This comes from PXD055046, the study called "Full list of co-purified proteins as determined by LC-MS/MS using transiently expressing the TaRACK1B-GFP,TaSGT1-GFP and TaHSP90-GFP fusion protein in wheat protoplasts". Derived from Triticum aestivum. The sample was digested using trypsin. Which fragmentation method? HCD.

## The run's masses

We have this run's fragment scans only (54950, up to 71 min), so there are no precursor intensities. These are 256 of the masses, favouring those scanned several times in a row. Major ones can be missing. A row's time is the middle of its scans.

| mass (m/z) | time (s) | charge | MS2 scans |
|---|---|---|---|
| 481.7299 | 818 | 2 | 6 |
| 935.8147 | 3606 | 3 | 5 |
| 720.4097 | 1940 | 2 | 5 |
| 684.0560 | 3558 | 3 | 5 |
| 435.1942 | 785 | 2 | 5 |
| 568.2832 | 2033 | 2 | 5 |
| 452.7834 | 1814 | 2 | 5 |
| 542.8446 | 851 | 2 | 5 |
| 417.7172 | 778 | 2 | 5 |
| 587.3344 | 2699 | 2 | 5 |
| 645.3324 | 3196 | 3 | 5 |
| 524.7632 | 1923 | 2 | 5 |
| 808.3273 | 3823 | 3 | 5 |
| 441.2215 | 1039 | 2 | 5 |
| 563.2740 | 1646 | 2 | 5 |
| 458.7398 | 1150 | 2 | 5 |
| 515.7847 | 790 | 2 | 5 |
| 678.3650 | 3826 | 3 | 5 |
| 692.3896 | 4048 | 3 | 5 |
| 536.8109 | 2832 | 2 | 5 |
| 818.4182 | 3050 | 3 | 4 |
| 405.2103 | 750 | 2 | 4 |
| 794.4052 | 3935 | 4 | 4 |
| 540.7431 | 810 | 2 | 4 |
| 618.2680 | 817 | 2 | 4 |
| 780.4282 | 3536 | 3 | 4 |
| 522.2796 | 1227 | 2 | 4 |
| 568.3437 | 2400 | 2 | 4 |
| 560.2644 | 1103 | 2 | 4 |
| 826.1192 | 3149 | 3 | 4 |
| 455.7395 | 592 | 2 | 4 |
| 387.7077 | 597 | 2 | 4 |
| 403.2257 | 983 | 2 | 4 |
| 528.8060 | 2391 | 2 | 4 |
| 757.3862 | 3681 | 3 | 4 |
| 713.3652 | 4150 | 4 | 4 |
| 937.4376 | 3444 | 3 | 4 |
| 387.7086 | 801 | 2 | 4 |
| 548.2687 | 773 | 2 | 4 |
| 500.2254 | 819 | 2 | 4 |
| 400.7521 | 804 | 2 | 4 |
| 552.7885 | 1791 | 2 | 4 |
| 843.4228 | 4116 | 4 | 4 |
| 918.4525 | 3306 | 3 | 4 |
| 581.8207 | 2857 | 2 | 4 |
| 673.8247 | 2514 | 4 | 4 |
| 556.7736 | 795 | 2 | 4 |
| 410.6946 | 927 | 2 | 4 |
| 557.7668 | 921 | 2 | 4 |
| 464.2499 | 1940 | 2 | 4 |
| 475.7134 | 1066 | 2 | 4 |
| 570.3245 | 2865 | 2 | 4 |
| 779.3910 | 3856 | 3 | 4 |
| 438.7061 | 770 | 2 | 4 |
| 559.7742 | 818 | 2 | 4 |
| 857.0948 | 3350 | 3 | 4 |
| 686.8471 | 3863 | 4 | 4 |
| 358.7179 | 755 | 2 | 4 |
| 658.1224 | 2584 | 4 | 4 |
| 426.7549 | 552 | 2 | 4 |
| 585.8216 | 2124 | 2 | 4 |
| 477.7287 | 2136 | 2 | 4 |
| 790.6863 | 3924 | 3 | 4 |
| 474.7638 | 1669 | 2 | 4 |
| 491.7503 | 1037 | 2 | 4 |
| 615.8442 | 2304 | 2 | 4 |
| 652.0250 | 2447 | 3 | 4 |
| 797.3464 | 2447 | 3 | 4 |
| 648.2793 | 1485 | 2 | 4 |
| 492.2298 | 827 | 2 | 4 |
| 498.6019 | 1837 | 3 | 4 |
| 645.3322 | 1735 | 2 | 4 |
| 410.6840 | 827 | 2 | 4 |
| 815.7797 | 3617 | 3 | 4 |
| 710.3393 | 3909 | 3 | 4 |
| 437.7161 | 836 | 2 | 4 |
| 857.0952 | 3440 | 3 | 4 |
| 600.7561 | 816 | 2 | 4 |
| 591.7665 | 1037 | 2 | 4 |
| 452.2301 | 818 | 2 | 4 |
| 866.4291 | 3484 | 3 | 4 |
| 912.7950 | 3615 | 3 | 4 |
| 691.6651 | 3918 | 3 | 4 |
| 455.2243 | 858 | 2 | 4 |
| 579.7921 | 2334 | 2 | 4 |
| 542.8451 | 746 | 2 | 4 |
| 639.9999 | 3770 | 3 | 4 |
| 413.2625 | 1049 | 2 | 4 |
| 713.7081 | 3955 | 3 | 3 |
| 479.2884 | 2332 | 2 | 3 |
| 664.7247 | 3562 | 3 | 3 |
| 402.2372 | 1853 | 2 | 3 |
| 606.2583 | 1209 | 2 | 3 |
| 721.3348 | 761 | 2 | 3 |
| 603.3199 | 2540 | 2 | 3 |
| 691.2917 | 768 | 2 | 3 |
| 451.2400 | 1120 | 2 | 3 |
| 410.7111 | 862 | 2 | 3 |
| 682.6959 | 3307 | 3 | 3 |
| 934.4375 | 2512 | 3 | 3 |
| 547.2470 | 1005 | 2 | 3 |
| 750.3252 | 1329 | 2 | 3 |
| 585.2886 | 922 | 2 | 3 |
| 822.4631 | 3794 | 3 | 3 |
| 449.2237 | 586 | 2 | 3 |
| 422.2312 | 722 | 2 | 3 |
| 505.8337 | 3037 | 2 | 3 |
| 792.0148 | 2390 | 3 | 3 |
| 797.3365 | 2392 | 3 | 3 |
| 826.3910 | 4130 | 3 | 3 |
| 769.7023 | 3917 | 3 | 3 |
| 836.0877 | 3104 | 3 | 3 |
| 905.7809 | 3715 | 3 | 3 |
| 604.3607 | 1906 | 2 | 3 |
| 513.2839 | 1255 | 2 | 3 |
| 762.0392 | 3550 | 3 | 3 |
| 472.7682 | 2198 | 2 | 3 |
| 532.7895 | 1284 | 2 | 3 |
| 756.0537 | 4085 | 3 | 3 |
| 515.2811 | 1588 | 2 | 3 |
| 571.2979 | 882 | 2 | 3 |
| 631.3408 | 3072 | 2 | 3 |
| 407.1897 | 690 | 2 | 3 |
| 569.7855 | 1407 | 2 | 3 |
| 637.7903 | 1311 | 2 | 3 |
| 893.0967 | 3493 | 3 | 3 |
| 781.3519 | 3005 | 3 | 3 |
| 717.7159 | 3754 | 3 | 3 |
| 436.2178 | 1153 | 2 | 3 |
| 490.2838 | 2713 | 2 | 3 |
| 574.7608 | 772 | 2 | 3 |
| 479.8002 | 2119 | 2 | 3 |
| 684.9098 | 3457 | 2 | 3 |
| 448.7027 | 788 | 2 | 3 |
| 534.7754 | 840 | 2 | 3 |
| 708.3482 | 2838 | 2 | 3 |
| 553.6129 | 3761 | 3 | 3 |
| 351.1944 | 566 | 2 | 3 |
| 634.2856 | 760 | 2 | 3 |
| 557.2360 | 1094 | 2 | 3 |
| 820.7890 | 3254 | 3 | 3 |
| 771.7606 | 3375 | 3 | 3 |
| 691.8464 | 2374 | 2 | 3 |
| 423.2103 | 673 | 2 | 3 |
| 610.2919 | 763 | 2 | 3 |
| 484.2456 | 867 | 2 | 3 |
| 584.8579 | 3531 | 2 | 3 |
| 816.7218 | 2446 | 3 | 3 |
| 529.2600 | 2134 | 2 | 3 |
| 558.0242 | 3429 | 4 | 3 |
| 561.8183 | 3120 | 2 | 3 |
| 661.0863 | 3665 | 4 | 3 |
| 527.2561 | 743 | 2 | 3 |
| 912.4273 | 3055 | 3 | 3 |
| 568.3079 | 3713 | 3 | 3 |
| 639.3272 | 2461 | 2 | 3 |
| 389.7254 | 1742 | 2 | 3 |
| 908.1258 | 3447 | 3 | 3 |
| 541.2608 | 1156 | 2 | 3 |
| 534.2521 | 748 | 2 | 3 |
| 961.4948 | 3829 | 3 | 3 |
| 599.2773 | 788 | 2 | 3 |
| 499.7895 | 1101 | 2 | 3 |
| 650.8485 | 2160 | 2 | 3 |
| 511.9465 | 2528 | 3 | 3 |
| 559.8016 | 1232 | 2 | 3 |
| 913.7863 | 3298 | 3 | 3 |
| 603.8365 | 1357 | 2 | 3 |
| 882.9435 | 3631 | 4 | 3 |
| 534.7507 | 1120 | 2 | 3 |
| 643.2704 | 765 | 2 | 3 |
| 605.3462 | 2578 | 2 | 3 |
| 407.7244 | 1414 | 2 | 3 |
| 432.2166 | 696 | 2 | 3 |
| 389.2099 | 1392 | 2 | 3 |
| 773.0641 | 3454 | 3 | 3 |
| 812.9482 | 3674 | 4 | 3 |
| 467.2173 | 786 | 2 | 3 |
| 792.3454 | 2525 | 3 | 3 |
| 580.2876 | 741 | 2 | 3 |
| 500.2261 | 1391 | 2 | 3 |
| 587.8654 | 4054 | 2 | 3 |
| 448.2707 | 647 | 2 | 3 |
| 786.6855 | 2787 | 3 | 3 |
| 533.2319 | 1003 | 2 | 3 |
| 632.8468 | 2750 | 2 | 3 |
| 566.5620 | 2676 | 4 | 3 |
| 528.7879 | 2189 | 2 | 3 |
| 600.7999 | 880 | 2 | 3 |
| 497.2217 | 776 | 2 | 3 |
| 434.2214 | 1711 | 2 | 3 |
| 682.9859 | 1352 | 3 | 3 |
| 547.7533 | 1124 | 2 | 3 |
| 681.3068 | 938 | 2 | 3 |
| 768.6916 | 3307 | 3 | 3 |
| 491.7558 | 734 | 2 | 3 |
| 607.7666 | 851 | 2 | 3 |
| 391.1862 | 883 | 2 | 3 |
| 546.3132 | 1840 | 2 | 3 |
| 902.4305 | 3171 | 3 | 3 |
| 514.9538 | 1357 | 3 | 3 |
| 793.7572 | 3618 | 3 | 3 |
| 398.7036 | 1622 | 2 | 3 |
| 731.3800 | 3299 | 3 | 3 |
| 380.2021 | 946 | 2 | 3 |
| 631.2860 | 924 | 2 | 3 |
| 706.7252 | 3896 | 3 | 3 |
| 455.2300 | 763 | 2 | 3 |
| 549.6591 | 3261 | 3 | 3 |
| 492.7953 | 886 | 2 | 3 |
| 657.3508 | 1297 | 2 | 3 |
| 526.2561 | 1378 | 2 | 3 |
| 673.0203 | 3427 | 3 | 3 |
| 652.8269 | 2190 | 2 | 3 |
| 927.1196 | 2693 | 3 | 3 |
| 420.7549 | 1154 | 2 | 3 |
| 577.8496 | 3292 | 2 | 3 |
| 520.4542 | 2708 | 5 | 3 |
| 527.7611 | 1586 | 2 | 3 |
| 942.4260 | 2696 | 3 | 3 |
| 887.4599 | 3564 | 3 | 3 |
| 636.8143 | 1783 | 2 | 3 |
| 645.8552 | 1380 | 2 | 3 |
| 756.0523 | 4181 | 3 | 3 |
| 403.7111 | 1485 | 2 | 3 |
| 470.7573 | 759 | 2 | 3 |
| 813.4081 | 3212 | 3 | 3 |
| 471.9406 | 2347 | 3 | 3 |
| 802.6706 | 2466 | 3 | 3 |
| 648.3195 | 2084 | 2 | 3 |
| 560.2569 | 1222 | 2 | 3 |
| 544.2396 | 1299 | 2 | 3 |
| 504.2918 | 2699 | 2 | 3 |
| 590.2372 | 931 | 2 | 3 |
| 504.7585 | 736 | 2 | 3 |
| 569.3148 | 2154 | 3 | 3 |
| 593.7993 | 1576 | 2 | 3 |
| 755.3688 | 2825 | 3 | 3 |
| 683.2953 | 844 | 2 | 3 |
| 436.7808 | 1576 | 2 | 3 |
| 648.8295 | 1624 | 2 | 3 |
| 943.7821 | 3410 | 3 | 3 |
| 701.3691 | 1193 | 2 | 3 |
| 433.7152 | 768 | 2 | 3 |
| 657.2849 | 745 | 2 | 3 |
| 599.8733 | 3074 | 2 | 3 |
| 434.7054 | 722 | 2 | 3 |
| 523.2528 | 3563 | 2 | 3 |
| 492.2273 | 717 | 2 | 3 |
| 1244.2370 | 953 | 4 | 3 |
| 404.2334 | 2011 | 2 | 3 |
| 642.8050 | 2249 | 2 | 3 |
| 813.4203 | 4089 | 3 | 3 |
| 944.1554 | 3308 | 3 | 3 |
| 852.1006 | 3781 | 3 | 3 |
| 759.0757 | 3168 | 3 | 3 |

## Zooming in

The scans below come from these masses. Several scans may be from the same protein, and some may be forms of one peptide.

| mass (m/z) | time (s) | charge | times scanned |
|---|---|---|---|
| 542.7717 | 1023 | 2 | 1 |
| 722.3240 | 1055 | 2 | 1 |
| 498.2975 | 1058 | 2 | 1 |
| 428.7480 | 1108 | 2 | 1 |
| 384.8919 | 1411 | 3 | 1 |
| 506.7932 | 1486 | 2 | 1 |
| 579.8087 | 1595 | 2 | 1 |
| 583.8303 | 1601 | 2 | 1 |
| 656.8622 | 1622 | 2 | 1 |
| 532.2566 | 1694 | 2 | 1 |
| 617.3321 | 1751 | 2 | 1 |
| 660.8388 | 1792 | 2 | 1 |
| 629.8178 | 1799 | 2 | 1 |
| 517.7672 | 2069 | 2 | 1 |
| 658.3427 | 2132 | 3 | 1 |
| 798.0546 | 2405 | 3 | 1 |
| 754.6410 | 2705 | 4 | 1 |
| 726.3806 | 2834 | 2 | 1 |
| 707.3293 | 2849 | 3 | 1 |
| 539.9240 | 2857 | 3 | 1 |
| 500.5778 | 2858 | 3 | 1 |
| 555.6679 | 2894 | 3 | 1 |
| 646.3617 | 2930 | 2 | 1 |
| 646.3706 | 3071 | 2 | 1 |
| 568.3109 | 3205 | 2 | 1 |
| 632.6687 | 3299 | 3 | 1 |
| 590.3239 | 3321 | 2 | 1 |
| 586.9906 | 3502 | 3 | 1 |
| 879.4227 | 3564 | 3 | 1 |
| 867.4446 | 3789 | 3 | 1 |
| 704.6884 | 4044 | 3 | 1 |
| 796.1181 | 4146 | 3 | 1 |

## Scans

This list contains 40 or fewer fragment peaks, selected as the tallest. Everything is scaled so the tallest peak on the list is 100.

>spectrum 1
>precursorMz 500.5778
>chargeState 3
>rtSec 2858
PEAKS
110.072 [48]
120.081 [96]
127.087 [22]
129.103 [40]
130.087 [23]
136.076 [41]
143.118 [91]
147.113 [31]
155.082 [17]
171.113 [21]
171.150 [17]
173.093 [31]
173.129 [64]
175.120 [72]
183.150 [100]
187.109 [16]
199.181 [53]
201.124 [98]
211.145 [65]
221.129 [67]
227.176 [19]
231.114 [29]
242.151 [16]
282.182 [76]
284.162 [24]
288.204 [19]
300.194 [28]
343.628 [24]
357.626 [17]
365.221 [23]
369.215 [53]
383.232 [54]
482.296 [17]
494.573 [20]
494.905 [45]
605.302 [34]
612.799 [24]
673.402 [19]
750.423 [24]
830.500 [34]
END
Labelled peaks:
mz,ion
175.12,y1 +R
288.20,y2 +L
673.40,y6
612.80,y11++
494.57,prec-H2O+++
494.91,prec-NH3+++
120.08,imm F
Possible peptides: {"QFAAEEISAQVLR with a calcium ion in place of two protons (+37.947 Da) (unlocalised)": 0.40}
Protein: Uncharacterized protein (LOC123102745, A0A3B6KEP5), if the peptide is right

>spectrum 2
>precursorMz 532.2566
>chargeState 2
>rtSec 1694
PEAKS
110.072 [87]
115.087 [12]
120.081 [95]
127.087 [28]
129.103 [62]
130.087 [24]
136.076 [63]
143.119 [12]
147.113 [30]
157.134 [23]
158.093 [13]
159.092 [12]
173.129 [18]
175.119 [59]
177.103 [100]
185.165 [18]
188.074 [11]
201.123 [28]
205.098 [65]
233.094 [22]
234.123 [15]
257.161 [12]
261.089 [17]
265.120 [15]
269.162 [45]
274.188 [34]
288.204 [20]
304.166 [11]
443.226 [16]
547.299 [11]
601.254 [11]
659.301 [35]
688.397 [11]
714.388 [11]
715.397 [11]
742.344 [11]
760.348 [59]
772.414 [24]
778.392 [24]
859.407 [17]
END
Labelled peaks:
mz,ion
269.16,y2 +HL
443.23,y4 +SS
659.30,y6 +SE
760.35,y7 +T
205.10,b2 +GF
304.17,b3 +V
742.34,y7-H2O
177.10,a2
173.13,internal VT-CO
201.12,internal VT
110.07,imm H
120.08,imm F
Possible peptides: {"GFVTSESSHL": 0.99}
Protein: NAD-dependent epimerase/dehydratase domain-containing protein (CFC21_075078, A0A9R1HPT2)

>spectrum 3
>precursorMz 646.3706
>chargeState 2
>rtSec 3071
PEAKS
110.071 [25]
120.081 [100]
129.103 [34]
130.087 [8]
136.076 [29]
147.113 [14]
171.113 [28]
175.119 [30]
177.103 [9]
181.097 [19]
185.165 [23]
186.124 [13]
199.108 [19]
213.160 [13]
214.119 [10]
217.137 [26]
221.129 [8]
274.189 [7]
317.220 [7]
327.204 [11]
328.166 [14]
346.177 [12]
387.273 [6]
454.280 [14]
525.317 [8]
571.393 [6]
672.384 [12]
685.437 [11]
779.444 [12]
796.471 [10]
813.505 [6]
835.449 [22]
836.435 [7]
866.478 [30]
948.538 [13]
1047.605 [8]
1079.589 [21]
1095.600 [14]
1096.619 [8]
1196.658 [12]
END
Labelled peaks:
mz,ion
175.12,y1 +R
779.44,y7
866.48,y8 +S
1079.59,y10 +NV
213.16,b2 +IV
327.20,b3 +N
185.17,a2
120.08,imm F
Possible peptides: {"IVNVSSGFSLLR": 0.90}
Protein: Short-chain dehydrogenase/reductase (CAMPLR22A2D_LOCUS3706, A0A7H4LKF4)

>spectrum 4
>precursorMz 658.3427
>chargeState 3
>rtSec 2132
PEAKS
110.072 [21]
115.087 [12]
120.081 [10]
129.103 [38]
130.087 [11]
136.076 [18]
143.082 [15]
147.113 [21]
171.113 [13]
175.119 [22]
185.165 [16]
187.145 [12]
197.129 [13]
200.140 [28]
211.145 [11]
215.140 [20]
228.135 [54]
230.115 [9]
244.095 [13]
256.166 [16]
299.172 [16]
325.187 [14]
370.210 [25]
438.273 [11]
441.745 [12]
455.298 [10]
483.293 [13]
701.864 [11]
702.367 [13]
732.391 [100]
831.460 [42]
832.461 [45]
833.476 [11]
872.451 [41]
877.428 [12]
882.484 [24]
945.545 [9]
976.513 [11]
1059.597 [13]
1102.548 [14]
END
Labelled peaks:
mz,ion
175.12,y1 +R
872.45,y7
701.86,y13++
244.10,b2 +QD
702.37,y13++ M+1
Possible peptides: {"QDITITGASTLPKDEVER": 0.60}
Protein: Uncharacterized protein (LOC123102745, A0A3B6KEP5), if the peptide is right

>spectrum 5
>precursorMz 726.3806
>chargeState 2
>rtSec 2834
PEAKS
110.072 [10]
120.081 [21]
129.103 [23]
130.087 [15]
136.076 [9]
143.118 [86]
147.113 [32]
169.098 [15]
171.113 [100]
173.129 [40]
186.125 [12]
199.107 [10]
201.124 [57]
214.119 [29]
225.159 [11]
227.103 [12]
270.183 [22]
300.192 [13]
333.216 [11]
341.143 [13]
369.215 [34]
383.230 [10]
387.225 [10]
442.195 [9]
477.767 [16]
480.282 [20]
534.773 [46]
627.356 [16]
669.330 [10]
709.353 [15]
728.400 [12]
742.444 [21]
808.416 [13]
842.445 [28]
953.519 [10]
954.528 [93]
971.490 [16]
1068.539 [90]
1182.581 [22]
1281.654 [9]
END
Labelled peaks:
mz,ion
147.11,y1 +K
333.22,y3 +SV
480.28,y4 +F
627.36,y5 +F
728.40,y6 +T
842.45,y7 +N
971.49,y8 +E
1068.54,y9 +P
534.77,y9++
1182.58,y10 +N
1281.65,y11 +V
171.11,b2 +AV
270.18,b3 +V
129.10,y1-H2O
130.09,y1-NH3
143.12,a2
186.13,internal VN-CO
199.11,internal PE-CO
214.12,internal VN
227.10,internal PE
442.20,internal PENT
120.08,imm F
Possible peptides: {"AVVNPENTFFSVK": 0.99}
Protein: Uncharacterized protein (LOC123102745, A0A3B6KEP5)

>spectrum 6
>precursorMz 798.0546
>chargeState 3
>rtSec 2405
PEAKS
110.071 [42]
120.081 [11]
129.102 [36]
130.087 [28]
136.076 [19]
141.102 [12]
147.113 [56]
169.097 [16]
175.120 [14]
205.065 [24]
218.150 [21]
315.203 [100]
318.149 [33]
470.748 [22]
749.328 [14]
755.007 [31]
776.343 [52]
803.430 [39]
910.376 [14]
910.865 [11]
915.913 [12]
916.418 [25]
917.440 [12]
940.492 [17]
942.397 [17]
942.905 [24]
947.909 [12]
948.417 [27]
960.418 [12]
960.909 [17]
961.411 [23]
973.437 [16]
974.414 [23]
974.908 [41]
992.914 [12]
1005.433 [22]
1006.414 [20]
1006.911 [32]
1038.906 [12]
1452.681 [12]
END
Labelled peaks:
mz,ion
175.12,y1 +R
803.43,y7
940.49,y8 +H
470.75,y8++
1452.68,b12
169.10,b2-H2O
110.07,imm H
120.08,imm F
136.08,imm Y
Possible peptides: {"VSEQDLRDQFYAHGEIESIR": 0.60}
Protein: Uncharacterized protein (CFC21_096316, A0A9R1LRX4), if the peptide is right

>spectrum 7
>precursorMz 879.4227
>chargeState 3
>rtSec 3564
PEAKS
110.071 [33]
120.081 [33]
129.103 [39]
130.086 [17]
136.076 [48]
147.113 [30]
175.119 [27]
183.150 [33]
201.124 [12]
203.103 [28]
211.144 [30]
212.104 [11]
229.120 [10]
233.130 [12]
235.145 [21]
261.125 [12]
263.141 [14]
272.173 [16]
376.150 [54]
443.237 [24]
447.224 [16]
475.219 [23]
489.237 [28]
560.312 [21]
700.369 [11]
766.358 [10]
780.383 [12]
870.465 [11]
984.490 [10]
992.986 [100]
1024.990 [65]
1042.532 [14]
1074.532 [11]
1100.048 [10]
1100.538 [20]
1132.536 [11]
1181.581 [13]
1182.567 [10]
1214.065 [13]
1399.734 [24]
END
Labelled peaks:
mz,ion
175.12,y1 +R
272.17,y2 +P
443.24,y4 +GN
1024.99,y18++
1074.53,y19++ +V
211.14,b2 +LP
489.24,b4 +YD
992.99,y18-CH4SO++
183.15,a2
376.15,internal PYD
475.22,internal PYDV
120.08,imm F
136.08,imm Y
Possible peptides: {"LPYDVPLIQFSSWM[Oxidation]GGDRDGNPR": 0.90}
Protein: phosphoenolpyruvate carboxylase (CFC21_034607, A0A9R1F4Z9)

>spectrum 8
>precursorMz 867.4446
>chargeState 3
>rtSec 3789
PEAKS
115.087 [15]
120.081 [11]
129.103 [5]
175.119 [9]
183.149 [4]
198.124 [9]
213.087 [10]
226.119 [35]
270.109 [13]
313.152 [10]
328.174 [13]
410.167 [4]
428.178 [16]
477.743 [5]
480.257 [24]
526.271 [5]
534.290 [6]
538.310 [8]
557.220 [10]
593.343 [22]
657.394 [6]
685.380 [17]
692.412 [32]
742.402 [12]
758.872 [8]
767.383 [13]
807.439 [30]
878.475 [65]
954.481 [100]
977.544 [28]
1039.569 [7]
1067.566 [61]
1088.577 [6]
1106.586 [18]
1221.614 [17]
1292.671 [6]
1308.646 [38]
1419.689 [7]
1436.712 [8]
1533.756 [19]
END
Labelled peaks:
mz,ion
175.12,y1 +R
480.26,y4 +GTF
593.34,y5 +L
692.41,y6 +V
807.44,y7 +D
878.48,y8 +A
977.54,y9 +V
1106.59,y10 +E
1221.61,y11 +D
1308.65,y12 +S
1436.71,y13 +Q
1533.76,y14 +P
767.38,y14++
328.17,b3 +GNR
538.31,b5 +PL
685.38,b6 +F
742.40,b7 +G
954.48,b9 +PD
477.74,b9++
1067.57,b10 +L
534.29,b10++
1292.67,b12 +PQ
1088.58,y10-H2O
1419.69,y13-NH3
758.87,y14-NH3++
1039.57,a10
198.12,internal PQ-CO
213.09,internal PD
226.12,internal PQ
270.11,internal GPD
313.15,internal PQS
428.18,internal PQSD
557.22,internal PQSDE
120.08,imm F
Possible peptides: {"GNRPLFGPDLPQSDEVADVLGTFR": 0.99}
Protein: phosphoenolpyruvate carboxylase (CFC21_034607, A0A9R1F4Z9)

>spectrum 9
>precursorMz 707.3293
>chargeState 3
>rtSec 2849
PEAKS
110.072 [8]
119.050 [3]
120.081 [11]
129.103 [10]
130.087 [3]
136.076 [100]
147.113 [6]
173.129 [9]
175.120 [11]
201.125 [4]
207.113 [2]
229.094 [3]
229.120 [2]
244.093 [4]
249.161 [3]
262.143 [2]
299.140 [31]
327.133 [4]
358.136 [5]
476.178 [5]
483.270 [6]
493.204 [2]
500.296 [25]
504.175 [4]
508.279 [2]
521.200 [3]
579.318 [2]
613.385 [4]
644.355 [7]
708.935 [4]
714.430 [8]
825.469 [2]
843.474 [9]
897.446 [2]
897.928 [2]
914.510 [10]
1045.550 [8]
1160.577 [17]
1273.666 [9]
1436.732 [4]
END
Labelled peaks: no assignments
Possible peptides: unassigned

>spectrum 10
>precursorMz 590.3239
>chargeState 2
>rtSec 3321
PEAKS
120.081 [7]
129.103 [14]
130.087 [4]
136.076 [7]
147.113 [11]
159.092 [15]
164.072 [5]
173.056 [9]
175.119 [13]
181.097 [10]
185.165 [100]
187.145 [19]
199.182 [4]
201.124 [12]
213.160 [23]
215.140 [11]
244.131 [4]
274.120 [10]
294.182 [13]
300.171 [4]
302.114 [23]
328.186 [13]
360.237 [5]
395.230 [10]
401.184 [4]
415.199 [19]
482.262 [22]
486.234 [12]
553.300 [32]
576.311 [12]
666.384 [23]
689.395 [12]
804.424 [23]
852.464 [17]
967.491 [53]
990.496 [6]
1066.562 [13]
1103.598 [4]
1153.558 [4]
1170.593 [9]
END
Labelled peaks:
mz,ion
147.11,y1 +K
294.18,y2 +F
395.23,y3 +T
482.26,y4 +S
553.30,y5 +A
666.38,y6 +L
852.46,y7 +W
967.49,y8 +D
1066.56,y9 +V
213.16,b2 +IV
328.19,b3 +D
129.10,y1-H2O
130.09,y1-NH3
185.17,a2
274.12,internal DW-CO
300.17,internal WL
302.11,internal DW
401.18,internal VDW
415.20,internal DWL
486.23,internal DWLA
120.08,imm F
159.09,imm W
Possible peptides: {"IVDWLASTFK": 0.99}
Protein: Uncharacterized protein (LOC123102745, A0A3B6KEP5)

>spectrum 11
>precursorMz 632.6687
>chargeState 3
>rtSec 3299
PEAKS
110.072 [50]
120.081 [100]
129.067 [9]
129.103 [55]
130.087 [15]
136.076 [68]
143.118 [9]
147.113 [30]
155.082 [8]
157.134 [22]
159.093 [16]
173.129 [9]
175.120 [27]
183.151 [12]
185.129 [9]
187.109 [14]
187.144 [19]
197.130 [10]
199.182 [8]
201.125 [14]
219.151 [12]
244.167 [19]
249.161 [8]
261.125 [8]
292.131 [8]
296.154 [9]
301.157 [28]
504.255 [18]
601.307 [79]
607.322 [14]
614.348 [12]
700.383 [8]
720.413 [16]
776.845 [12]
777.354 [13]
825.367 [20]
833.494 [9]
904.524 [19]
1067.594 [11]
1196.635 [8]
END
Labelled peaks:
mz,ion
175.12,y1 +R
504.26,y5
601.31,y6 +P
301.16,y6++
700.38,y7 +V
607.32,b6
720.41,b7 +I
833.49,b8 +L
904.52,b9 +A
1067.59,b10 +Y
1196.64,b11 +E
187.11,a2
157.13,internal AL-CO
185.13,internal AL
197.13,internal VP
110.07,imm H
136.08,imm Y
Possible peptides: {"DVALAHILAYEVPSANGR": 0.99}
Protein: NAD-dependent epimerase/dehydratase domain-containing protein (CFC21_075078, A0A9R1HPT2)

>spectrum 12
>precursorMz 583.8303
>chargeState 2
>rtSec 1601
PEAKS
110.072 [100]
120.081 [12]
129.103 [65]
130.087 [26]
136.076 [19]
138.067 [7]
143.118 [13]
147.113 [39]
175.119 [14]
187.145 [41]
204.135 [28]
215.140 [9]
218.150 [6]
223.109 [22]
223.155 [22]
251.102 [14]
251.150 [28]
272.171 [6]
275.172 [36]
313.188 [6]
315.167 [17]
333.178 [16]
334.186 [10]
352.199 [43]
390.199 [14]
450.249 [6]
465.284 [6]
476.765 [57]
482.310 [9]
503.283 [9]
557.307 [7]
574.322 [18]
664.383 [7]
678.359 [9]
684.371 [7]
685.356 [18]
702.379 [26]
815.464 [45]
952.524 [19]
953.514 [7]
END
Labelled peaks:
mz,ion
147.11,y1 +K
218.15,y2 +A
275.17,y3 +G
390.20,y4 +D
503.28,y5 +L
574.32,y6 +A
702.38,y7 +Q
815.46,y8 +L
952.52,y9 +H
476.77,y9++
215.14,b2 +TL
352.20,b3 +H
465.28,b4 +L
664.38,b6 +QA
129.10,y1-H2O
130.09,y1-NH3
684.37,y7-H2O
685.36,y7-NH3
334.19,b3-H2O
187.15,a2
223.16,internal LH-CO
251.15,internal LH
313.19,internal LQA
450.25,internal HLQA
110.07,imm H
Possible peptides: {"TLHLQALDGAK": 0.99}
Protein: NAD-dependent epimerase/dehydratase domain-containing protein (CFC21_075078, A0A9R1HPT2)

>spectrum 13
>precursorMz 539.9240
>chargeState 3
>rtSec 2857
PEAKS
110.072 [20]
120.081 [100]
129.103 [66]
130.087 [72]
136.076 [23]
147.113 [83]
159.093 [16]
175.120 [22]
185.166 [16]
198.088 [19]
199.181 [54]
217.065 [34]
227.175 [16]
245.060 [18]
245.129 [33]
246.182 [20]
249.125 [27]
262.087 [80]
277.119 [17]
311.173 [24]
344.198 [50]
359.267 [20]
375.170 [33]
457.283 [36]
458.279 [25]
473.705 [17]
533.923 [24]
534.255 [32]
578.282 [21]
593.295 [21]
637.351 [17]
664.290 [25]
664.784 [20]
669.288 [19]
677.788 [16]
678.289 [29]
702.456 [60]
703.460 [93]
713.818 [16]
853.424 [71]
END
Labelled peaks: no assignments
Possible peptides: unassigned

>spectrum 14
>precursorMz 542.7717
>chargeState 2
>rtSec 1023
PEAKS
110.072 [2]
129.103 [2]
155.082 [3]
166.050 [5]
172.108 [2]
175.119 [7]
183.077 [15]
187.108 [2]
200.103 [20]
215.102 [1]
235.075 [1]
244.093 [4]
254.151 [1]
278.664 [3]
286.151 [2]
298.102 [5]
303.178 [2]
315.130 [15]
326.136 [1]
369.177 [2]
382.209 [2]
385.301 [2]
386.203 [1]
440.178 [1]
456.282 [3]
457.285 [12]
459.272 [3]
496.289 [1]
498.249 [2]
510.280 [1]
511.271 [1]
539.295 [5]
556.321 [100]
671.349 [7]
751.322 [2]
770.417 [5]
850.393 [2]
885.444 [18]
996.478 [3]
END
Labelled peaks:
mz,ion
175.12,y1 +R
303.18,y2 +Q
459.27,y4 +GV
556.32,y5 +P
278.66,y5++
671.35,y6 +D
770.42,y7 +V
885.44,y8 +D
200.10,b2 +AQ
315.13,b3 +D
286.15,y2-NH3
539.30,y5-NH3
996.48,y9-NH3
498.25,y9-H2O++
183.08,b2-NH3
298.10,b3-NH3
172.11,a2
155.08,internal PG
187.11,internal DV-CO
215.10,internal DV
244.09,internal QD
254.15,internal PGV
369.18,internal VDPG
382.21,internal PGVQ
Possible peptides: {"AQDVDPGVQR": 0.99}
Protein: 26S proteasome non-ATPase regulatory subunit 2 homolog (CFC21_087321, A0A9R1IGZ1)

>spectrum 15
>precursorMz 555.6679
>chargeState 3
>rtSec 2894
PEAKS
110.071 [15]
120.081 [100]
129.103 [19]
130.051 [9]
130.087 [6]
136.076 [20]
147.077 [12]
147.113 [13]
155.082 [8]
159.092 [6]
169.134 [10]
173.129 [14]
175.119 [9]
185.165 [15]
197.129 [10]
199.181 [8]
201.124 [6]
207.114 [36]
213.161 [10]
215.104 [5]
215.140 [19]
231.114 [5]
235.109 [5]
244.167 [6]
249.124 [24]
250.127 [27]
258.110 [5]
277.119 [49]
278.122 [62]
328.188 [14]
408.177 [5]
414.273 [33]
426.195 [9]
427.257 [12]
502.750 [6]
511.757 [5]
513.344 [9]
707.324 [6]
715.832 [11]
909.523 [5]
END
Labelled peaks: no assignments
Possible peptides: none found

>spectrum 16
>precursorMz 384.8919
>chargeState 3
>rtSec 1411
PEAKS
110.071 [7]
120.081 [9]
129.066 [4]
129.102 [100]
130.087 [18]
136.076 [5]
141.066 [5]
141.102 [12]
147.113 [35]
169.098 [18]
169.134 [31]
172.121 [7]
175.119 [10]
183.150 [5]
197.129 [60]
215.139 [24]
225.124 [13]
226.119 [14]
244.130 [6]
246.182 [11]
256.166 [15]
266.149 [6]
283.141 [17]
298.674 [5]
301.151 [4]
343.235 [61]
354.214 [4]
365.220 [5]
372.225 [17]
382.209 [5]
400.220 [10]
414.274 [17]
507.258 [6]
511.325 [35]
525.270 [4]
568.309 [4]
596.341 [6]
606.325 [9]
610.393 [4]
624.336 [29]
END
Labelled peaks:
mz,ion
147.11,y1 +K
246.18,y2 +V
343.24,y3 +P
172.12,y3++
414.27,y4 +A
511.33,y5 +P
256.17,y5++
610.39,y6 +V
129.10,y1-H2O
130.09,y1-NH3
225.12,b2-H2O
525.27,b5-H2O
624.34,b6-H2O
215.14,a2
141.10,internal PA-CO
169.10,internal PA
169.13,internal VP-CO
197.13,internal VP
244.13,internal DK
266.15,internal PAP
301.15,internal GDK
365.22,internal VPAP
400.22,internal GDKV
Possible peptides: {"ELGDKVPAPVK": 0.99}
Protein: Uncharacterized protein (LOC123102745, A0A3B6KEP5)

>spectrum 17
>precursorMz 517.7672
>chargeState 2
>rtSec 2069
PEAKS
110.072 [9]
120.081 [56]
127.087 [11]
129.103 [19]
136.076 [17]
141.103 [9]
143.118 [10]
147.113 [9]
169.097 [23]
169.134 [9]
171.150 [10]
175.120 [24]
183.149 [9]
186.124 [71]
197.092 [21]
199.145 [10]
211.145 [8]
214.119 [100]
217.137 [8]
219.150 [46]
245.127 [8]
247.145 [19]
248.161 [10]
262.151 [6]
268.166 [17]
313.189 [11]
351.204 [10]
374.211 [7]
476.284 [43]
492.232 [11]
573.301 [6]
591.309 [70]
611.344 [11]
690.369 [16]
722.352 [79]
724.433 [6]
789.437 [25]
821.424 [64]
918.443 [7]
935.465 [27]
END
Labelled peaks:
mz,ion
175.12,y1 +R
262.15,y2 +S
476.28,y4 +TL
591.31,y5 +D
722.35,y6 +M
821.42,y7 +V
935.47,y8 +N
214.12,b2 +VN
313.19,b3 +V
245.13,y2-NH3
573.30,y5-H2O
918.44,y8-NH3
197.09,b2-NH3
186.12,a2
Possible peptides: {"VNVMDTLSR": 0.99}
Protein: 26S proteasome non-ATPase regulatory subunit 2 homolog (CFC21_087321, A0A9R1IGZ1)

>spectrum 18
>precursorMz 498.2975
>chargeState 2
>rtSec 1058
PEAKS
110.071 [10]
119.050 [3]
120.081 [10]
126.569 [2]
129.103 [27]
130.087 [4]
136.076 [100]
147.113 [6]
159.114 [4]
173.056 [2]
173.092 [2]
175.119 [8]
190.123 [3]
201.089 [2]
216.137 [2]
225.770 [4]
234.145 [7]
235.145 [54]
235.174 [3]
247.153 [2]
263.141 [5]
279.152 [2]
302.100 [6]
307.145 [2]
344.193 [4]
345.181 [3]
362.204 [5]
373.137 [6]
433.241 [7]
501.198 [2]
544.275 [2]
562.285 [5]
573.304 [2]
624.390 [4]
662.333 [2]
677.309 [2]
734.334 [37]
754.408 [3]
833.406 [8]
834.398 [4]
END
Labelled peaks: no assignments
Possible peptides: unknown

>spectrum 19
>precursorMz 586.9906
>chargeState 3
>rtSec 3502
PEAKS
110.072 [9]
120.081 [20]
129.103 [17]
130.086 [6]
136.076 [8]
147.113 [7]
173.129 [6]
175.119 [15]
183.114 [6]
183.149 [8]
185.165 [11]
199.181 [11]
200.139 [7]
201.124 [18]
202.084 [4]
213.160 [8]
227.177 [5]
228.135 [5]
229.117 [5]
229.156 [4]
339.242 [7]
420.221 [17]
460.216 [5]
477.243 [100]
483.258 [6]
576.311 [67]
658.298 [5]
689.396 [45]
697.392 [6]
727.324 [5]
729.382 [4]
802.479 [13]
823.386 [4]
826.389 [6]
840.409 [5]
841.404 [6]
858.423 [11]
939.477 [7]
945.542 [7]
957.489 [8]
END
Labelled peaks:
mz,ion
175.12,y1 +R
420.22,y4 +GST
477.24,y5 +G
576.31,y6 +V
689.40,y7 +L
802.48,y8 +I
201.12,b2 +LS
729.38,b7
858.42,b8 +E
957.49,b9 +V
460.22,y5-NH3
183.11,b2-H2O
483.26,b5-H2O
840.41,b8-H2O
939.48,b9-H2O
173.13,a2
185.17,internal VI-CO
199.18,internal IL-CO
200.14,internal NL-CO
202.08,internal SN
213.16,internal VI
227.18,internal IL
228.14,internal NL
229.12,internal LD
Possible peptides: {"LSVSNLDEVILVGGSTR": 0.99}
Protein: Uncharacterized protein (LOC123102745, A0A3B6KEP5)

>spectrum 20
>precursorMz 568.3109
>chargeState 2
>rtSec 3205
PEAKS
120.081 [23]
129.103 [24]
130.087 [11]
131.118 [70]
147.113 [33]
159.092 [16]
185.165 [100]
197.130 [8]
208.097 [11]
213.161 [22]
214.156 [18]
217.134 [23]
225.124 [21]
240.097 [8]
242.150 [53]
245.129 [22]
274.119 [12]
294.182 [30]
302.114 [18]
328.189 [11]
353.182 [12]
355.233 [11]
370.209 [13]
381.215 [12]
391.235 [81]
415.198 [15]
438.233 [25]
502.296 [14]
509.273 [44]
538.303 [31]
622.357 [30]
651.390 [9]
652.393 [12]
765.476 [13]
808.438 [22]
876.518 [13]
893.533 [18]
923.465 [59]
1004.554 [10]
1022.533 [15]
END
Labelled peaks:
mz,ion
147.11,y1 +K
294.18,y2 +F
381.22,y3 +S
438.23,y4 +G
509.27,y5 +A
622.36,y6 +L
808.44,y7 +W
923.47,y8 +D
1022.53,y9 +V
213.16,b2 +IV
328.19,b3 +D
129.10,y1-H2O
130.09,y1-NH3
185.17,a2
274.12,internal DW-CO
302.11,internal DW
415.20,internal DWL
120.08,imm F
159.09,imm W
Possible peptides: {"IVDWLAGSFK": 0.99}
Protein: a variant or close relative of Uncharacterized protein (LOC123102745, A0A3B6KEP5)
Another precursor seems to contribute: LQQIIFPFK (2+, m/z 567.34): b2 242.15, b3 370.21, y3 391.24, y4 538.30, y5 651.39

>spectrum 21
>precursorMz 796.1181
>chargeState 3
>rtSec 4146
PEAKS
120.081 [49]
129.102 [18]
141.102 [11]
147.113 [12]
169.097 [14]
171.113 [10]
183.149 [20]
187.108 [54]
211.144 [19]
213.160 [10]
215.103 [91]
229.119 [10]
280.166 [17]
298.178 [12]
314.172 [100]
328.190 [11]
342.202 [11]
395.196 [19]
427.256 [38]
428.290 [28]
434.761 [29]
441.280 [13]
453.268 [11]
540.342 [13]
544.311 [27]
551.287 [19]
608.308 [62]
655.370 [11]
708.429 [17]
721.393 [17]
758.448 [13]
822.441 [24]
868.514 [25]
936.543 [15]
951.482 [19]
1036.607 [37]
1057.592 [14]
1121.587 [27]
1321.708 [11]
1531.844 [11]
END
Labelled peaks:
mz,ion
147.11,y1 +K
395.20,y3 +M[Oxidation]T
551.29,y5 +GV
608.31,y6 +G
721.39,y7 +L
822.44,y8 +T
951.48,y9 +E
1121.59,y11 +GL
1321.71,y13 +SI
1531.84,y15 +PL
215.10,b2 +DV
314.17,b3 +V
427.26,b4 +L
540.34,b5 +L
655.37,b6 +D
129.10,y1-H2O
544.31,y6-CH4SO
1057.59,y11-CH4SO
187.11,a2
171.11,internal IG
183.15,internal PL-CO
211.14,internal PL
213.16,internal VL
229.12,internal LD
280.17,internal VTP-H2O
298.18,internal VTP
328.19,internal LDV
342.20,internal LLD
Possible peptides: {"DVVLLDVTPLSIGLETLGGVM[Oxidation]TK": 0.90}
Protein: Uncharacterized protein (LOC123102745, A0A3B6KEP5)

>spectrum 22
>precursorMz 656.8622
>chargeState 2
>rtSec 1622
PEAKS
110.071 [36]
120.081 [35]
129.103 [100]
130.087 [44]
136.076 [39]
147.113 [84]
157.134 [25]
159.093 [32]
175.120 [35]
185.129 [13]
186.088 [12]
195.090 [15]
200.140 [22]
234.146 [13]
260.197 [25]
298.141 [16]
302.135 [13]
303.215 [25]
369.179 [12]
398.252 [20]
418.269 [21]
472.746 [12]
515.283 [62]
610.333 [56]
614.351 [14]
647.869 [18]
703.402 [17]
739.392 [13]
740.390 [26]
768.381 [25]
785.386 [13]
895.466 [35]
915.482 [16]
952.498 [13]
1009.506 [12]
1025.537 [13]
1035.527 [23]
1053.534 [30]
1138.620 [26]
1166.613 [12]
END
Labelled peaks:
mz,ion
147.11,y1 +K
260.20,y2 +L
418.27,y4 +GT
703.40,y7 +GID
915.48,y9 +PN[Deamidated]
185.13,b2 +AL
398.25,b4 +GR
610.33,b6 +PN[Deamidated]
895.47,b9 +GID
952.50,b10 +G
1053.53,b11 +T
1166.61,b12 +L
129.10,y1-H2O
130.09,y1-NH3
515.28,y5-H2O
1035.53,b11-H2O
157.13,a2
1025.54,a11
1138.62,a12
647.87,prec-H2O++
Possible peptides: {"ALGRPN[Deamidated]GIDGTLK": 0.99}
Protein: Thiamine thiazole synthase, chloroplastic (THI1, A0A9R1M9A0)

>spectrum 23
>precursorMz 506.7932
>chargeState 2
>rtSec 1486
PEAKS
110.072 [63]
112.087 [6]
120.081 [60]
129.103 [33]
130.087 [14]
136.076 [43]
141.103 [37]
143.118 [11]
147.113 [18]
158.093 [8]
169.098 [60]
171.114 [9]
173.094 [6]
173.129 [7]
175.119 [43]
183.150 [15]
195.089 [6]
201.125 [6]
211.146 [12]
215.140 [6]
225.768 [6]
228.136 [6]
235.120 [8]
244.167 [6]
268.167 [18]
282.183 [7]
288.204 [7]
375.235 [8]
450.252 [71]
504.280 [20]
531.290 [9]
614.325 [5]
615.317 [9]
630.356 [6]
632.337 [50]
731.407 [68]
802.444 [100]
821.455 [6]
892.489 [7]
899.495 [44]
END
Labelled peaks:
mz,ion
175.12,y1 +R
375.24,y3 +TV
504.28,y4 +E
632.34,y5 +Q
731.41,y6 +V
802.44,y7 +A
899.50,y8 +P
450.25,y8++
211.15,b2 +IP
282.18,b3 +A
158.09,y1-NH3
614.33,y5-H2O
615.32,y5-NH3
183.15,a2
141.10,internal PA-CO
143.12,internal AV-CO
169.10,internal PA
171.11,internal AV
173.13,internal TV-CO
201.13,internal TV
228.14,internal VQ
268.17,internal PAV
112.09,imm R-NH3
Possible peptides: {"IPAVQETVR": 0.99}
Protein: Uncharacterized protein (LOC123102745, A0A3B6KEP5)

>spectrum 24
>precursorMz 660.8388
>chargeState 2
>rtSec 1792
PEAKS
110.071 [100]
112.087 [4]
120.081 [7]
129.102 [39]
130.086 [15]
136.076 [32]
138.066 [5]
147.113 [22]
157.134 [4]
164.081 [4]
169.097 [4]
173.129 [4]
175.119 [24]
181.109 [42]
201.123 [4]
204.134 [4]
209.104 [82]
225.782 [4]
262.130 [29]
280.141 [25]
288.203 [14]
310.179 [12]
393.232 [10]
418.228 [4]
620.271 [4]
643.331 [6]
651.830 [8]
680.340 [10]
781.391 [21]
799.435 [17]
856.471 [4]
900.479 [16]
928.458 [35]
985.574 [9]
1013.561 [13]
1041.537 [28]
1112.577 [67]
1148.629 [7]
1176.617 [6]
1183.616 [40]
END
Labelled peaks:
mz,ion
175.12,y1 +R
680.34,y6
781.39,y7 +T
928.46,y8 +F
1041.54,y9 +L
1112.58,y10 +A
1183.62,y11 +A
209.10,b2 +HA
280.14,b3 +A
262.13,b3-H2O
181.11,a2
651.83,prec-H2O++
173.13,internal TV-CO
201.12,internal TV
110.07,imm H
112.09,imm R-NH3
120.08,imm F
Possible peptides: {"HAALFTSTVMSR": 0.99}
Protein: Thiamine thiazole synthase, chloroplastic (THI1, A0A9R1M9A0)

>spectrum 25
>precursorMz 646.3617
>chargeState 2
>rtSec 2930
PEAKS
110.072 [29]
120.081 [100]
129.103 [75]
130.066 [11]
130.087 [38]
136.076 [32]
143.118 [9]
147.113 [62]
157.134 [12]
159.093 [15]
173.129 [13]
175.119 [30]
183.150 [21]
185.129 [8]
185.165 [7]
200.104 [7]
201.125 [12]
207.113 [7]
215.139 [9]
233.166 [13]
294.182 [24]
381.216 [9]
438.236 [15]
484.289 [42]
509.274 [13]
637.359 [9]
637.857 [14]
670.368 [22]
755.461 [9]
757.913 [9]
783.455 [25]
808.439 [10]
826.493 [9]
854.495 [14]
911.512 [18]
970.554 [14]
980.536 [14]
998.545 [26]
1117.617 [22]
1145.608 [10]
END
Compared with scan 20, this peptide measures about 156.10 Da heavier. The peaks in common include scan 20's y1, y2, y3, y4, y5 and y7. Shifted by that mass: that scan's b3 to 484.29 (b4 here).
Labelled peaks:
mz,ion
147.11,y1 +K
294.18,y2 +F
381.22,y3 +S
438.24,y4 +G
509.27,y5 +A
808.44,y7 +WL
484.29,b4
670.37,b5 +W
783.46,b6 +L
854.50,b7 +A
911.51,b8 +G
998.55,b9 +S
1145.61,b10 +F
129.10,y1-H2O
130.09,y1-NH3
1117.62,y10-H2O
980.54,b9-H2O
755.46,a6
826.49,a7
970.55,a9
637.36,prec-H2O++
637.86,prec-NH3++
157.13,internal LA-CO
185.13,internal LA
120.08,imm F
159.09,imm W
Possible peptides: {"RIVDWLAGSFK": 0.99}
Protein: a variant or close relative of Uncharacterized protein (LOC123102745, A0A3B6KEP5)

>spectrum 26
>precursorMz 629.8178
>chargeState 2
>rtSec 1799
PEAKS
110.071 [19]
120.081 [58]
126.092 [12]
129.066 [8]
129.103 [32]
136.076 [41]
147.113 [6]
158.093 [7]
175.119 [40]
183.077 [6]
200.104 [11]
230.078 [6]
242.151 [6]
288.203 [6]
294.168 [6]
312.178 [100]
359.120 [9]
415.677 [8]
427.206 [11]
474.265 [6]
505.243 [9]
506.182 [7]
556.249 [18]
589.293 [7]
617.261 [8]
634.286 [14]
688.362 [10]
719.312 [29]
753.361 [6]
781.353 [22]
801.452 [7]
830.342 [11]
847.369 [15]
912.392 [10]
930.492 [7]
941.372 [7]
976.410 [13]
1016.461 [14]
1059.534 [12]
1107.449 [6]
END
Labelled peaks:
mz,ion
175.12,y1 +R
474.27,y4 +VAE
589.29,y5 +D
688.36,y6 +V
801.45,y7 +I
930.49,y8 +E
1059.53,y9 +E
200.10,b2 +AQ
158.09,y1-NH3
183.08,b2-NH3
Possible peptides: {"AQEEIVDVAER": 0.99}
Protein: phosphoenolpyruvate carboxylase (CFC21_034607, A0A9R1F4Z9)
Another precursor seems to contribute: KFNDEFMEQYEDHR (3+, m/z 629.94): y2 312.18, y3 427.21, b4 505.24, y4 556.25, b5 634.29, y5 719.31, b6 781.35, y6 847.37, b7 912.39, y7 976.41, y8 1107.45

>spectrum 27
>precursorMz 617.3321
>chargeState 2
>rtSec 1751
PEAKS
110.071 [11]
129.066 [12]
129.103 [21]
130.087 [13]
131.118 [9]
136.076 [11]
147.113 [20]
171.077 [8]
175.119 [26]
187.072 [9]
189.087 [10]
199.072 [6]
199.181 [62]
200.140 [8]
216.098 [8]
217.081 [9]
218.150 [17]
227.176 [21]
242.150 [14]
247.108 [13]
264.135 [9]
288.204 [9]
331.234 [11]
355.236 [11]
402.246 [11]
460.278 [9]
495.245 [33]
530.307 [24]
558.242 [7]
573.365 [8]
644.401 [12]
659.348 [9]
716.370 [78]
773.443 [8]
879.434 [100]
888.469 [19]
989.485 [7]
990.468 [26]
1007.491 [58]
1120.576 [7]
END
Labelled peaks:
mz,ion
175.12,y1 +R
288.20,y2 +I
402.25,y3 +N
530.31,y4 +Q
659.35,y5 +E
716.37,y6 +G
879.43,y7 +Y
1007.49,y8 +Q
1120.58,y9 +L
227.18,b2 +LL
355.24,b3 +Q
989.49,y8-H2O
990.47,y8-NH3
495.25,y8-H2O++
199.18,a2
187.07,internal GE
242.15,internal LQ
136.08,imm Y
Possible peptides: {"LLQYGEQNIR": 0.99}
Protein: 26S proteasome non-ATPase regulatory subunit 2 homolog (CFC21_087321, A0A9R1IGZ1)
Another precursor seems to contribute: AGSEDEALEIAK (2+, m/z 616.80): b2 129.07, y1 147.11, b3 216.10, y2 218.15, y3 331.23, y4 460.28, y5 573.37, y6 644.40, y7 773.44, y8 888.47

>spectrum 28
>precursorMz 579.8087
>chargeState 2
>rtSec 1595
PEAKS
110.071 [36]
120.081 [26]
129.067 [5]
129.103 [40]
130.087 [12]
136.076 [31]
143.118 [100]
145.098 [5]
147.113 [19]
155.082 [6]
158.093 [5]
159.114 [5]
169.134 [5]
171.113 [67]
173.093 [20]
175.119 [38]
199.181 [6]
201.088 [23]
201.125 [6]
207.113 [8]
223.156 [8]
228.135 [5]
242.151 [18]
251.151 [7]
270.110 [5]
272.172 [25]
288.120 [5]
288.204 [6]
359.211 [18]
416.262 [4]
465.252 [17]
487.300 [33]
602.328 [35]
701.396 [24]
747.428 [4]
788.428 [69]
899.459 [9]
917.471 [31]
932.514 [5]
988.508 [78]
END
Labelled peaks:
mz,ion
175.12,y1 +R
288.20,y2 +L
416.26,y3 +Q
487.30,y4 +A
602.33,y5 +D
701.40,y6 +V
788.43,y7 +S
917.47,y8 +E
988.51,y9 +A
171.11,b2 +AV
242.15,b3 +A
158.09,y1-NH3
899.46,y8-H2O
143.12,a2
173.09,internal AE-CO
201.09,internal AE
270.11,internal AES-H2O
288.12,internal AES
Possible peptides: {"AVAESVDAQLR": 0.99}
Protein: phosphoenolpyruvate carboxylase (CFC21_034607, A0A9R1F4Z9)

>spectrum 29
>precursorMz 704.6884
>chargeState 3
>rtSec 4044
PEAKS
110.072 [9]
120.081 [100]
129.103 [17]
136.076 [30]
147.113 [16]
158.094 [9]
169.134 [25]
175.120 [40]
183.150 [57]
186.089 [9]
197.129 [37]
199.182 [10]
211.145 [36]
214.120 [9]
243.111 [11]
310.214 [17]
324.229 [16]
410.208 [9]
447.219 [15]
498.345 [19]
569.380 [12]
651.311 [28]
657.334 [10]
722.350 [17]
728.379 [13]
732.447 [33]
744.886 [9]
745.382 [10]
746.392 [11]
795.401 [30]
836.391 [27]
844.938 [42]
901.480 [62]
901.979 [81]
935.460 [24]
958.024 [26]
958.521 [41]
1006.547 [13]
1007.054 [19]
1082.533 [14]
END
Labelled peaks:
mz,ion
147.11,y1 +K
447.22,y4 +GQD
651.31,y6 +GF
722.35,y7 +A
836.39,y8 +N
935.46,y9 +V
1082.53,y10 +F
243.11,b2 +QN
746.39,b7
129.10,y1-H2O
410.21,b4-NH3
728.38,b7-H2O
120.08,imm F
Possible peptides: {"QNLAATFVNAFVNAGFGQDK": 0.90}
Protein: 26S proteasome non-ATPase regulatory subunit 2 homolog (CFC21_087321, A0A9R1IGZ1)

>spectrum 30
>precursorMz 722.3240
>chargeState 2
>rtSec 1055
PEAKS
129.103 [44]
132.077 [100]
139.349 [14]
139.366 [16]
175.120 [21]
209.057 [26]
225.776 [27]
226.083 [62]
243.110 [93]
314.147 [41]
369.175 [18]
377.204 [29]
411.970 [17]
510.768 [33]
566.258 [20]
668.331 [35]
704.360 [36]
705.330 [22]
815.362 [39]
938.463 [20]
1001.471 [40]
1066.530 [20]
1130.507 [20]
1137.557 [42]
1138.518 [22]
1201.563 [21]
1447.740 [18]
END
Labelled peaks:
mz,ion
377.20,y3 +TEK
668.33,y5 +YQ
815.36,y6 +M[Oxidation]
1001.47,y8 +SV
1130.51,y9 +E
243.11,b2 +NQ
314.15,b3 +A
129.10,y1-H2O
226.08,b2-NH3
Possible peptides: {"NQAESVM[Oxidation]YQTEK": 0.99}
Protein: a variant or close relative of Uncharacterized protein (LOC123102745, A0A3B6KEP5)

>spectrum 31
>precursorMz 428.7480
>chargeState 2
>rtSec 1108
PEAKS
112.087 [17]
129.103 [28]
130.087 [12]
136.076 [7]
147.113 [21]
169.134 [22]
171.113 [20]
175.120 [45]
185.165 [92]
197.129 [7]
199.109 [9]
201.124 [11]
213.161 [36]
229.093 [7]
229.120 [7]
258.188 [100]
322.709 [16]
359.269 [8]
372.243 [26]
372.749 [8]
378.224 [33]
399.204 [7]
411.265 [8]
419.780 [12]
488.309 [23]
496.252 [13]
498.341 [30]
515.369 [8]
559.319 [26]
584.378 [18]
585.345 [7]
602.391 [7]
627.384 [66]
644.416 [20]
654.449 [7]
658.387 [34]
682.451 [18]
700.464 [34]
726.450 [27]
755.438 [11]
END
Labelled peaks:
mz,ion
147.11,y1 +K
559.32,y5
658.39,y6 +V
755.44,y7 +P
378.22,y7++
199.11,b2 +TP
129.10,y1-H2O
130.09,y1-NH3
171.11,a2
Possible peptides: {"TPVNNALK": 0.99}
Protein: Uncharacterized protein (LOC123102745, A0A3B6KEP5)

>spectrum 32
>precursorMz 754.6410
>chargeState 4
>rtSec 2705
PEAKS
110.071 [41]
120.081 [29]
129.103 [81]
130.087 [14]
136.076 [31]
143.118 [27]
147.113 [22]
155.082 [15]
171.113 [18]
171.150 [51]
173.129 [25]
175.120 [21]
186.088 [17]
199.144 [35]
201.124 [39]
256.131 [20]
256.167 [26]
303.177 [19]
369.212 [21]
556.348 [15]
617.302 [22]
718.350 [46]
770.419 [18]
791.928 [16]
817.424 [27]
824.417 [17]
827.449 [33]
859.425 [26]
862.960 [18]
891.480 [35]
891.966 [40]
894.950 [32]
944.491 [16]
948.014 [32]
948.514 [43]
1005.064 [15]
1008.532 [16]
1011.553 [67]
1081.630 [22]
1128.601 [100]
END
Labelled peaks:
mz,ion
175.12,y1 +R
303.18,y3 +GA
617.30,y6 +NAE
718.35,y7 +T
817.42,y8 +V
859.43,y17++
894.95,y18++ +A
199.14,b2 +VV
256.17,b3 +G
1128.60,b12
944.49,b20++
171.15,a2
Possible peptides: {"VVGIDLGTTNSAVAAM[Oxidation]EGGKPTIVTNAEGAR": 0.90}
Protein: a variant or close relative of Uncharacterized protein (LOC123102745, A0A3B6KEP5)

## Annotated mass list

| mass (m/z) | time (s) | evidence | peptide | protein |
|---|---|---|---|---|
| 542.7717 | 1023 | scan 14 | AQDVDPGVQR | 26S proteasome non-ATPase regulatory subunit 2 homolog (A0A9R1IGZ1) |
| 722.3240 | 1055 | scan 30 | NQAESVM[Oxidation]YQTEK | a variant or close relative of Uncharacterized protein (A0A3B6KEP5) |
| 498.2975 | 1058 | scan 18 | no label | - |
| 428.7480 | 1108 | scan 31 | TPVNNALK | Uncharacterized protein (A0A3B6KEP5) |
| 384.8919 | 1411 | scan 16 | ELGDKVPAPVK | Uncharacterized protein (A0A3B6KEP5) |
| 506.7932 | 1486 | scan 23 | IPAVQETVR | Uncharacterized protein (A0A3B6KEP5) |
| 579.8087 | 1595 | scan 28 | AVAESVDAQLR | phosphoenolpyruvate carboxylase (A0A9R1F4Z9) |
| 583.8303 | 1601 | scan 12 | TLHLQALDGAK | NAD-dependent epimerase/dehydratase domain-containing protein (A0A9R1HPT2) |
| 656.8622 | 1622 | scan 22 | ALGRPN[Deamidated]GIDGTLK | THI1 |
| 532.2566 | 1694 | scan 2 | GFVTSESSHL | NAD-dependent epimerase/dehydratase domain-containing protein (A0A9R1HPT2) |
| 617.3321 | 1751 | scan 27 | LLQYGEQNIR | 26S proteasome non-ATPase regulatory subunit 2 homolog (A0A9R1IGZ1) |
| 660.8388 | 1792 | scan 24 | HAALFTSTVMSR | THI1 |
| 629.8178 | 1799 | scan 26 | AQEEIVDVAER | phosphoenolpyruvate carboxylase (A0A9R1F4Z9) |
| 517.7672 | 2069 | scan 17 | VNVMDTLSR | 26S proteasome non-ATPase regulatory subunit 2 homolog (A0A9R1IGZ1) |
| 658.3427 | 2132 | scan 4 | QDITITGASTLPKDEVER (uncertain) | Uncharacterized protein (A0A3B6KEP5), if the peptide is right |
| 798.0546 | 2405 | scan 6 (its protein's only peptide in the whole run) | VSEQDLRDQFYAHGEIESIR (uncertain) | Uncharacterized protein (A0A9R1LRX4), if the peptide is right (rests on one peptide) |
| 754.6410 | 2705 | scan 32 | VVGIDLGTTNSAVAAM[Oxidation]EGGKPTIVTNAEGAR | a variant or close relative of Uncharacterized protein (A0A3B6KEP5) |
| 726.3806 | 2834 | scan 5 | AVVNPENTFFSVK | Uncharacterized protein (A0A3B6KEP5) |
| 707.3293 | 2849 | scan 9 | no label | - |
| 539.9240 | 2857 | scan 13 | no label | - |
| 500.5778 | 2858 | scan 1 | QFAAEEISAQVLR with a calcium ion in place of two protons (+37.947 Da) (unlocalised) (only a guess) | Uncharacterized protein (A0A3B6KEP5), if the peptide is right |
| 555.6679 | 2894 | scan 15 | no label | - |
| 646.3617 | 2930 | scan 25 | RIVDWLAGSFK | a variant or close relative of Uncharacterized protein (A0A3B6KEP5) |
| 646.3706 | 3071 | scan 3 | IVNVSSGFSLLR | Short-chain dehydrogenase/reductase (A0A7H4LKF4) |
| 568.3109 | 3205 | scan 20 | IVDWLAGSFK | a variant or close relative of Uncharacterized protein (A0A3B6KEP5) |
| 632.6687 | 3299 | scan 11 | DVALAHILAYEVPSANGR | NAD-dependent epimerase/dehydratase domain-containing protein (A0A9R1HPT2) |
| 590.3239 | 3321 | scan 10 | IVDWLASTFK | Uncharacterized protein (A0A3B6KEP5) |
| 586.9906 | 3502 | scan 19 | LSVSNLDEVILVGGSTR | Uncharacterized protein (A0A3B6KEP5) |
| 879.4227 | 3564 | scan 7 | LPYDVPLIQFSSWM[Oxidation]GGDRDGNPR | phosphoenolpyruvate carboxylase (A0A9R1F4Z9) |
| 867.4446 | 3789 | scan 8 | GNRPLFGPDLPQSDEVADVLGTFR | phosphoenolpyruvate carboxylase (A0A9R1F4Z9) |
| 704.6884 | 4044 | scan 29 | QNLAATFVNAFVNAGFGQDK | 26S proteasome non-ATPase regulatory subunit 2 homolog (A0A9R1IGZ1) |
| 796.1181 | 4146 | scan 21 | DVVLLDVTPLSIGLETLGGVM[Oxidation]TK | Uncharacterized protein (A0A3B6KEP5) |

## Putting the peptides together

- Scans 2, 11 and 12: 3 peptides of NAD-dependent epimerase/dehydratase domain-containing protein (CFC21_075078, A0A9R1HPT2). These scans cover residues 46-56, 232-249 and 321-330 of its 330 residues.
- Scans 5, 10, 16, 19, 20, 21, 23, 25, 30, 31 and 32: 11 peptides of Uncharacterized protein (LOC123102745, A0A3B6KEP5) or of its close relatives. Scans 1 and 4 may belong here too.
- Scans 7, 8, 26 and 28: 4 peptides of phosphoenolpyruvate carboxylase (CFC21_034607, A0A9R1F4Z9). These scans cover residues 43-53, 311-333, 531-554 and 655-665 of its 1003 residues.
- Scans 14, 17, 27 and 29: 4 peptides of 26S proteasome non-ATPase regulatory subunit 2 homolog (CFC21_087321, A0A9R1IGZ1). These scans cover residues 59-68, 371-390, 673-682 and 699-707 of its 904 residues.
- Scans 22 and 24: 2 peptides of Thiamine thiazole synthase, chloroplastic (THI1, A0A9R1M9A0). These scans cover residues 160-171 and 316-328 of its 351 residues.